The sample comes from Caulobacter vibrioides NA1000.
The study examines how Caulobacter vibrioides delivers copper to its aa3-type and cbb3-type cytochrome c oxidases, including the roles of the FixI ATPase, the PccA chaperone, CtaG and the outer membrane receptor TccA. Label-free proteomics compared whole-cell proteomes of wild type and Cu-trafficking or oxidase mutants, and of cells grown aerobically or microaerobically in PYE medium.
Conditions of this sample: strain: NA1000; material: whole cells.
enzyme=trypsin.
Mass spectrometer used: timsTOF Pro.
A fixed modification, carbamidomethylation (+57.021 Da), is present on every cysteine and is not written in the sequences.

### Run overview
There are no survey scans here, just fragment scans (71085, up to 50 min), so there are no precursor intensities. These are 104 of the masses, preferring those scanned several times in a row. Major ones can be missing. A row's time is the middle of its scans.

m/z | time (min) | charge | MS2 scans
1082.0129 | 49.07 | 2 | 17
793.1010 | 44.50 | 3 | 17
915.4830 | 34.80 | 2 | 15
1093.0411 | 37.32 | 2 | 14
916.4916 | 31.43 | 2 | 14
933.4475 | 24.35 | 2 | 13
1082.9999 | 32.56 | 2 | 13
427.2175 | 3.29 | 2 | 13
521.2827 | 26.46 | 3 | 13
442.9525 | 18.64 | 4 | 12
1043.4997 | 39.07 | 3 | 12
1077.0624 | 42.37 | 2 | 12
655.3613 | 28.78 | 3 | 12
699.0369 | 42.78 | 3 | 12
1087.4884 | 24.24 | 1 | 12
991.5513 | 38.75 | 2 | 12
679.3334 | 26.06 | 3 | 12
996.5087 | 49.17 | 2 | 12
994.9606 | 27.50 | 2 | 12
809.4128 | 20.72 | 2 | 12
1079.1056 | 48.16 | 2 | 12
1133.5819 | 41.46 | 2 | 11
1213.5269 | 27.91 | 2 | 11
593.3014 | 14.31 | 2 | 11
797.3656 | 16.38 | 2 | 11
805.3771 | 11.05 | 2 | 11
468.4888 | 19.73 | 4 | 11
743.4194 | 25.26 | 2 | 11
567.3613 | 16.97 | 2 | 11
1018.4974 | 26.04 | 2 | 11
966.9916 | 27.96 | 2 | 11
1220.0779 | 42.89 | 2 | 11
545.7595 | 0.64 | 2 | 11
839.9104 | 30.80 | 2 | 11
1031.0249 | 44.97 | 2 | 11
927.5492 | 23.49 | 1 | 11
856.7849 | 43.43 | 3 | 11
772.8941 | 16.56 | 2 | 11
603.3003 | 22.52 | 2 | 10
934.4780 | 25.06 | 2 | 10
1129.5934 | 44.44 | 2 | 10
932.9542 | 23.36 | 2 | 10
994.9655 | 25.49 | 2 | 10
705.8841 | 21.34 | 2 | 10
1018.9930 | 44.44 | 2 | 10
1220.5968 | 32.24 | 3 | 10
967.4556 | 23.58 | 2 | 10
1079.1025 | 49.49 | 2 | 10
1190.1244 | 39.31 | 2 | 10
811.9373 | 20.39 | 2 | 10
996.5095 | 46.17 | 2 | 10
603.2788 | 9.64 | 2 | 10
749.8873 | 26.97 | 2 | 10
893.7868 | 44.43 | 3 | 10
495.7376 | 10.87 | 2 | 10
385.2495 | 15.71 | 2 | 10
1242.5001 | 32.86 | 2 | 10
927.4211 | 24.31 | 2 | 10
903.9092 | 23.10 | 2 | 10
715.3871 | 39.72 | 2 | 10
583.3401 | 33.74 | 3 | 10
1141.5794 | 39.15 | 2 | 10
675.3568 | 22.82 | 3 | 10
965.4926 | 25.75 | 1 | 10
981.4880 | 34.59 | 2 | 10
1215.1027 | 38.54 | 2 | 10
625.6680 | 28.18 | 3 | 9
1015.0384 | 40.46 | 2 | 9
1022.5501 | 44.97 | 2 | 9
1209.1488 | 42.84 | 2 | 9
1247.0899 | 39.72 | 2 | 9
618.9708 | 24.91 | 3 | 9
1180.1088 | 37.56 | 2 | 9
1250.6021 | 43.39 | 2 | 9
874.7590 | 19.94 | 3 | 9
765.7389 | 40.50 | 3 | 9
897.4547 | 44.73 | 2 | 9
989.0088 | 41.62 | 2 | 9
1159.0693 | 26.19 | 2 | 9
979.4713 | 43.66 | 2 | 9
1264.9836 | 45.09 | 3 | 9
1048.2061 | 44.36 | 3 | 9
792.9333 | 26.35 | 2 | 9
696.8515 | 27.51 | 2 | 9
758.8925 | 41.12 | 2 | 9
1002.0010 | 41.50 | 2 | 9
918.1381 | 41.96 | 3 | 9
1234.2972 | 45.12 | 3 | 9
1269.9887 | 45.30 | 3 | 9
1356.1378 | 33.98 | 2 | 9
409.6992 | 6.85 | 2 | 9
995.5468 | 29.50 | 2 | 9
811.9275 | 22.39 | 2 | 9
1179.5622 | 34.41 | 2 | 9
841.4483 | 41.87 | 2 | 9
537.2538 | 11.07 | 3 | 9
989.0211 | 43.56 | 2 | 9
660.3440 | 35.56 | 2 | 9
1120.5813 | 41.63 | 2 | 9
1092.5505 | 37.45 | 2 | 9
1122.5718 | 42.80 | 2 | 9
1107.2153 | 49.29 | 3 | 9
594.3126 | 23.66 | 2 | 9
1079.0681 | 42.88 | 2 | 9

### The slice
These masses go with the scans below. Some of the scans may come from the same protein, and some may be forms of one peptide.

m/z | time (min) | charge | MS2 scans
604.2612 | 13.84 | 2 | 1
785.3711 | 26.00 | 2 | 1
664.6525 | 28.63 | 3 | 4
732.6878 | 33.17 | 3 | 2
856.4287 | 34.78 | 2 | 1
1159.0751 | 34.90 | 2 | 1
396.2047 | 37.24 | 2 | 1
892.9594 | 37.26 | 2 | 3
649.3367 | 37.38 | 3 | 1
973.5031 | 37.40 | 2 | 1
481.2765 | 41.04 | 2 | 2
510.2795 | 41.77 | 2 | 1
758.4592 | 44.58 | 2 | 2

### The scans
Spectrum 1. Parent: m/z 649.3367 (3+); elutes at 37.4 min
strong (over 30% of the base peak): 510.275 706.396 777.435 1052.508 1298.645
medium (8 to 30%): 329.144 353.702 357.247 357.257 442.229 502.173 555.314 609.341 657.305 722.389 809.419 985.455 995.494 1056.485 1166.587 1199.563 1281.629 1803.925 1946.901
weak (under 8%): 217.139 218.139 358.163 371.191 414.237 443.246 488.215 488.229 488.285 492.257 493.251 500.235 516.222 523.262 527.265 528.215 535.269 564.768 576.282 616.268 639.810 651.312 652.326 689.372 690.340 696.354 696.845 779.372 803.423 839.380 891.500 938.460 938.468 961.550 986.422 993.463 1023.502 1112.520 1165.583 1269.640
Annotation: b4 329.144, y6++ 353.702, internal AGEL 371.191, a5 414.237, b5 442.229, y4-NH3 493.251, y4 510.275, b6 555.314, y5 609.341, b7-H2O 652.326, y6-NH3 689.372, y13++ 696.354, y6 706.396, y7 777.435, y15++ 809.419, y9 961.550, b10 985.455, b11 1056.485, y17 1803.925
Candidate peptides:
  AAGELLDEADAIAPVPTHR 99%
From: Amidophosphoribosyltransferase family protein (CCNA_00873, A0A0H3C5S9)
Probably co-isolated: MIGGESSFMPLK (2+, m/z 648.82): y3 357.247, b5 488.215, y6 722.389, y8 938.460, y10 1052.508, y11 1165.583

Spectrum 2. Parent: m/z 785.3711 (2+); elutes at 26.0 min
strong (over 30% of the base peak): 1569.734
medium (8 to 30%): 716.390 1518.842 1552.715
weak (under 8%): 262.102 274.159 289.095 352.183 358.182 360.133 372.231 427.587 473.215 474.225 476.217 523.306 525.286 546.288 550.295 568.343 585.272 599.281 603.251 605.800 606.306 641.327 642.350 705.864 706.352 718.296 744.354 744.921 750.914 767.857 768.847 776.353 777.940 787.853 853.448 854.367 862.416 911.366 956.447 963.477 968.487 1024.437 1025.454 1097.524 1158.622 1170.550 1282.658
Annotation: b2 289.095, b3 360.133, b4 473.215, y4 546.288, y10++ 605.800, y10++ 13C 606.306, y11++ 641.327, y5-NH3 642.350, y6 716.390, parent-H2O++ 776.353, y7 853.448, b8 911.366, y8 968.487, b9 1024.437, y9 1097.524, parent 1569.734
Candidate peptides:
  CQALEDHGLIEER 99%
From: Methionine--tRNA ligase (metG, B8H5U4)

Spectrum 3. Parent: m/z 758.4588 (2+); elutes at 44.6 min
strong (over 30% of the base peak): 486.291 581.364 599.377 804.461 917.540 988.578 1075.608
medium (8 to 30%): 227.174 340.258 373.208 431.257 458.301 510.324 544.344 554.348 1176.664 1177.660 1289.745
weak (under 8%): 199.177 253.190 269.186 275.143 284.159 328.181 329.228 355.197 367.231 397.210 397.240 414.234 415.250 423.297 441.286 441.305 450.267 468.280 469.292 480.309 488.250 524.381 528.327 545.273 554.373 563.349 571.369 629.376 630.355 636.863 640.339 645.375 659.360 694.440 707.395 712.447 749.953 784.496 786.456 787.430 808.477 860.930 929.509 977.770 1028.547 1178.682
Annotation: a2 199.177, b2 227.174, b3 340.258, internal ITSA 373.208, y4-NH3 414.234, internal LITS 415.250, b4-H2O 423.297, y4 431.257, b4 441.305, internal PYIN 488.250, b5-H2O 510.324, y5 544.344, internal PYING 545.273, b6-H2O 581.364, b6 599.377, y12-NH3++ 636.863, y12++ 645.375, b7-H2O 694.440, y6 707.395, b7 712.447, parent-NH3++ 749.953, y7-NH3 787.430, y7 804.461, y8 917.540, y9 988.578, y10 1075.608, y11 1176.664, y11 13C 1177.660, y12 1289.745
Candidate peptides:
  ILITSALPYINGIK 99%
From: Methionine--tRNA ligase (metG, B8H5U4)

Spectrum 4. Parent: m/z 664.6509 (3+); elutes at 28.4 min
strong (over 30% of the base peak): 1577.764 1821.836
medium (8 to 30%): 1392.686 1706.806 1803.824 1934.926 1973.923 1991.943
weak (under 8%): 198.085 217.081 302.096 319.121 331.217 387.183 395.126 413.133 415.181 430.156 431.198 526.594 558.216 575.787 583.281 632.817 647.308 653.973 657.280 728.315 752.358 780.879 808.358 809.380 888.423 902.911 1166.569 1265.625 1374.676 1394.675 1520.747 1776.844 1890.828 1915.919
Annotation: nothing assigned
Candidate peptides: unidentified

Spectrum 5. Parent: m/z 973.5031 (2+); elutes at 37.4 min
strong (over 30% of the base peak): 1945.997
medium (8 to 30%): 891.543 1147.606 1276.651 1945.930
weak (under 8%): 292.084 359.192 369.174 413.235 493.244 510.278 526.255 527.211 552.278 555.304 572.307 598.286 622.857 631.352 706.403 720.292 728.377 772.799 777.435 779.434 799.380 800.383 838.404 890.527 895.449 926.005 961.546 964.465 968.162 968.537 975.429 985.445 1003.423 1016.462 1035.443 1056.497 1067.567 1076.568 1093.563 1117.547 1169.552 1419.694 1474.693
The same neutral mass as scan 1, in a different charge state and at about the same time. Shared peaks include scan 1's b6, b10, b11, y4, y6, y7 and y9.
Annotation: y4-NH3 493.244, y4 510.278, b6 555.304, y6 706.403, y7 777.435, b8 799.380, b8 13C 800.383, y8 890.527, y9 961.546, b10 985.445, b11 1056.497, y10 1076.568, y11 1147.606, b12 1169.552, y12 1276.651, parent 1945.997
Candidate peptides:
  AAGELLDEADAIAPVPTHR 99%
From: Amidophosphoribosyltransferase family protein (CCNA_00873, A0A0H3C5S9)

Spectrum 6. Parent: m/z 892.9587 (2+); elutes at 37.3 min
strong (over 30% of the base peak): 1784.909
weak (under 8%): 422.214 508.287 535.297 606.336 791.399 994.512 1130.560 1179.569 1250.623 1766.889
Annotation: b4 422.214, y4 508.287, b5 535.297, b6 606.336, y7 791.399, b10 994.512, y11 1179.569, y12 1250.623, parent 1784.909
Candidate peptides:
  HLGNLAGSMLPADVYAR 90%
From: Methionine--tRNA ligase (metG, B8H5U4)

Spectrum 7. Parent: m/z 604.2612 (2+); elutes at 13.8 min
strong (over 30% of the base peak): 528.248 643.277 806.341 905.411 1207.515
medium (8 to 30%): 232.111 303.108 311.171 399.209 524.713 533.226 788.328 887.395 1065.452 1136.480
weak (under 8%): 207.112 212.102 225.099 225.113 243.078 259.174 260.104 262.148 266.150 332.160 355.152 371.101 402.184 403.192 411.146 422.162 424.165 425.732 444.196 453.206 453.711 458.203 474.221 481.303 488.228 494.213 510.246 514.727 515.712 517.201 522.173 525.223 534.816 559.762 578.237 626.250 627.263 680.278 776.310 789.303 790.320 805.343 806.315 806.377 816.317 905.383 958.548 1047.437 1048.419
Annotation: internal HS 225.099, internal CV-CO 232.111, internal CV 260.104, y2 262.148, b3 303.108, y3 399.209, b4 402.184, y7-H2O++ 444.196, y7++ 453.206, y7++ 13C 453.711, y4-H2O 510.246, b9++ 517.201, y8-NH3++ 524.713, y4 528.248, y8++ 533.226, y5-NH3 626.250, y5 643.277, b6 680.278, y6-H2O 788.328, y6-NH3 789.303, y6 806.341, y7-H2O 887.395, y7 905.411, y8-H2O 1047.437, y8-NH3 1048.419, y8 1065.452, y9 1136.480, parent 1207.515
Candidate peptides:
  AACVYDEHSR 99%
From: Amidophosphoribosyltransferase family protein (CCNA_00873, A0A0H3C5S9)

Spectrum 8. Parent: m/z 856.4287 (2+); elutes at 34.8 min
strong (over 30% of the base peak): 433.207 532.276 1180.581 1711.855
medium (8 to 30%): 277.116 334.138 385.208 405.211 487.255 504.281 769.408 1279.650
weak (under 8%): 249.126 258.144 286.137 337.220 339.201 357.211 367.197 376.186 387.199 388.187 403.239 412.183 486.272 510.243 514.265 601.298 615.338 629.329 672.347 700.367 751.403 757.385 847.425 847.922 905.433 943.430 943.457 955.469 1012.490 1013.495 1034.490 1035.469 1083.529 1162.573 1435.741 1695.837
Annotation: a2 249.126, y2-H2O 258.144, b2 277.116, internal EGV 286.137, b3 334.138, internal EGVV 385.208, a4 405.211, internal PAGGE 412.183, b4 433.207, a5 504.281, b5-H2O 514.265, b5 532.276, y5 615.338, b6 629.329, y6 672.347, b7 700.367, y7-H2O 751.403, b8 757.385, y7 769.408, parent-H2O++ 847.425, parent-NH3++ 847.922, b10 943.457, y9 955.469, y10 1012.490, y11 1083.529, y12-H2O 1162.573, y12 1180.581, y13 1279.650, y15 1435.741, parent 1711.855
Candidate peptides:
  FEGVVPAGGEPGPLEEK 99%
From: Methionine--tRNA ligase (metG, B8H5U4)

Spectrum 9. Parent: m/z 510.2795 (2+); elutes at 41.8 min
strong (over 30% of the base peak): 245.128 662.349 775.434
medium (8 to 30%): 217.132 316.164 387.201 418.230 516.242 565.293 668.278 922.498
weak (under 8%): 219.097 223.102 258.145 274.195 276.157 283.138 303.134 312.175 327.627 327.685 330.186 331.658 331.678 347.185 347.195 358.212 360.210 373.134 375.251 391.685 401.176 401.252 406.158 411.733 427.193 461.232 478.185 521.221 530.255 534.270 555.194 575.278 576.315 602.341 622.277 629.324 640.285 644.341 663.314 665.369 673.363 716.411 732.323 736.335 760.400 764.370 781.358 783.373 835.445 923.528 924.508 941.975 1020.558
Annotation: a2 217.132, b2 245.128, y2-H2O 258.145, y2 276.157, internal PFA 316.164, y6++ 331.678, y3 347.195, b3 358.212, internal PFAA 387.201, y4 418.230, internal PFAAE 516.242, y5 565.293, b5 602.341, y6-H2O 644.341, y6 662.349, b6 673.363, y7 775.434, y8 922.498
Candidate peptides:
  PFIPFAAEK 99%
From: Methionine--tRNA ligase (metG, B8H5U4)

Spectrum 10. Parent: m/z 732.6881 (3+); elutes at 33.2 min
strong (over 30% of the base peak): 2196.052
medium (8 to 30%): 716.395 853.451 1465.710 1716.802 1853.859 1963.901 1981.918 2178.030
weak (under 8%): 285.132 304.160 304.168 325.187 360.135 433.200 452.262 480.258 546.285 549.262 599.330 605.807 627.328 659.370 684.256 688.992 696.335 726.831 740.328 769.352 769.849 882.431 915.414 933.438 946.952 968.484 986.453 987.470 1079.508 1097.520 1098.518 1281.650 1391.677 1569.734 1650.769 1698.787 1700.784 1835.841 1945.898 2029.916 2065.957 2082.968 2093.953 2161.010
Relative to scan 2, the neutral mass is about 626.31 Da heavier. Shared peaks include scan 2's y4, y6, y7, y8, y9 and y10++. Moved by the same mass: that scan's b2 to 915.414 (b7 here), b3 to 986.453 (b8 here), b9 to 1650.769 (b14 here).
Annotation: internal HF 285.132, y2 304.160, b3-H2O 325.187, internal CQA 360.135, y3 433.200, a4 452.262, b4 480.258, y4 546.285, y9++ 549.262, a5 599.330, y10++ 605.807, b5 627.328, y5 659.370, y6 716.395, b13++ 769.352, b13++ 13C 769.849, y7 853.451, b15++ 882.431, b7 915.414, b16++ 946.952, y8 968.484, b8 986.453, y9-H2O 1079.508, y9 1097.520, y11 1281.650, y12-H2O 1391.677, y13 1569.734, b14 1650.769, y14-H2O 1698.787, y14 1716.802, y15-H2O 1835.841, y15 1853.859, y16-H2O 1963.901, y16 1981.918, y17-NH3 2065.957, y17 2082.968, parent 2196.052
Candidate peptides:
  LTQHFCQALEDHGLIEER 99%
From: Methionine--tRNA ligase (metG, B8H5U4)

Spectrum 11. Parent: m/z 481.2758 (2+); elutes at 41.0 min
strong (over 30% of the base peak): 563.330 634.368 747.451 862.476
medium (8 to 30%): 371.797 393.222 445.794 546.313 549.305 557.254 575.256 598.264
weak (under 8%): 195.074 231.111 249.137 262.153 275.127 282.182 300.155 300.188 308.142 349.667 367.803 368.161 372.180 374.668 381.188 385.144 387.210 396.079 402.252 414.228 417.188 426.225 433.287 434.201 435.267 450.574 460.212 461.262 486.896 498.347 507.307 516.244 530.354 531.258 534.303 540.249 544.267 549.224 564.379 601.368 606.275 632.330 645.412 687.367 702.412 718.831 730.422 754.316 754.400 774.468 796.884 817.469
Annotation: internal DLA 300.155, a3 300.188, y3 393.222, y5 563.330, y6 634.368, y7-NH3 730.422, y7 747.451, y8 862.476
Candidate peptides:
  VDLAGLFAR 99%
From: Amidophosphoribosyltransferase family protein (CCNA_00873, A0A0H3C5S9)

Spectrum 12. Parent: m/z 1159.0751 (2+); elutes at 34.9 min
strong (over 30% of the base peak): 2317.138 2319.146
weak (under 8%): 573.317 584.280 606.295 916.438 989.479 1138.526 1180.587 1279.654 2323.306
Annotation: b5 606.295, y12 1180.587, y13 1279.654, parent 2317.138
Candidate peptides:
  FNESKFEGVVPAGGEPGPLEEK 60%
  another sequence or form 40%
From: Methionine--tRNA ligase (metG, B8H5U4), if the peptide is right

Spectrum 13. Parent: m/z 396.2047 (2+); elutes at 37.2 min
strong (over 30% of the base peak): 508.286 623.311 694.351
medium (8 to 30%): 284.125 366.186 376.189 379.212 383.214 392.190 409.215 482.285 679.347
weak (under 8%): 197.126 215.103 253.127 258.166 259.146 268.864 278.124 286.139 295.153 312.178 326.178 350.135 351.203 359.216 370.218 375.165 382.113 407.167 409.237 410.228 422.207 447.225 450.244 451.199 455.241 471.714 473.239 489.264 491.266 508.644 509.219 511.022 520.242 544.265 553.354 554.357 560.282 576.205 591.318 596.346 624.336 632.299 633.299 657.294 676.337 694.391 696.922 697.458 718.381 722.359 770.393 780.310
Annotation: internal DV 215.103, b3 284.125, internal ADV 286.139, y3-NH3 392.190, y3 409.215, y4-NH3 491.266, y4 508.286, y5 623.311, y6-H2O 676.337, y6 694.351
Candidate peptides:
  PADVYAR 95%
From: Methionine--tRNA ligase (metG, B8H5U4)

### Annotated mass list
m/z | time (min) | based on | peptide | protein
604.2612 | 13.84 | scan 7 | AACVYDEHSR | Amidophosphoribosyltransferase family protein (A0A0H3C5S9)
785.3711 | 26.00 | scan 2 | CQALEDHGLIEER | metG
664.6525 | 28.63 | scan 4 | unknown | -
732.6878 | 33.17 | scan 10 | LTQHFCQALEDHGLIEER | metG
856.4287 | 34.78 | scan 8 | FEGVVPAGGEPGPLEEK | metG
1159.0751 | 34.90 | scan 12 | FNESKFEGVVPAGGEPGPLEEK (uncertain) | metG, if the peptide is right
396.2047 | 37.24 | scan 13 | PADVYAR | metG
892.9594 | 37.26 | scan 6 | HLGNLAGSMLPADVYAR | metG
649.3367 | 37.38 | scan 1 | AAGELLDEADAIAPVPTHR | Amidophosphoribosyltransferase family protein (A0A0H3C5S9)
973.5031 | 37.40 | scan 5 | AAGELLDEADAIAPVPTHR | Amidophosphoribosyltransferase family protein (A0A0H3C5S9)
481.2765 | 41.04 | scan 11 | VDLAGLFAR | Amidophosphoribosyltransferase family protein (A0A0H3C5S9)
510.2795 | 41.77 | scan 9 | PFIPFAAEK | metG
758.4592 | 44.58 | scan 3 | ILITSALPYINGIK | metG

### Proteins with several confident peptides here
- Scans 1, 5, 7 and 11: 3 peptides of Amidophosphoribosyltransferase family protein (CCNA_00873, A0A0H3C5S9). These scans cover residues 98-107, 119-127 and 132-150 of its 265 residues.
- Scans 2, 3, 6, 8, 9, 10 and 13: 7 peptides of Methionine--tRNA ligase (metG, B8H5U4). These scans cover residues 4-34, 103-120, 413-429 and 504-512 of its 569 residues. Scan 12 may belong here too.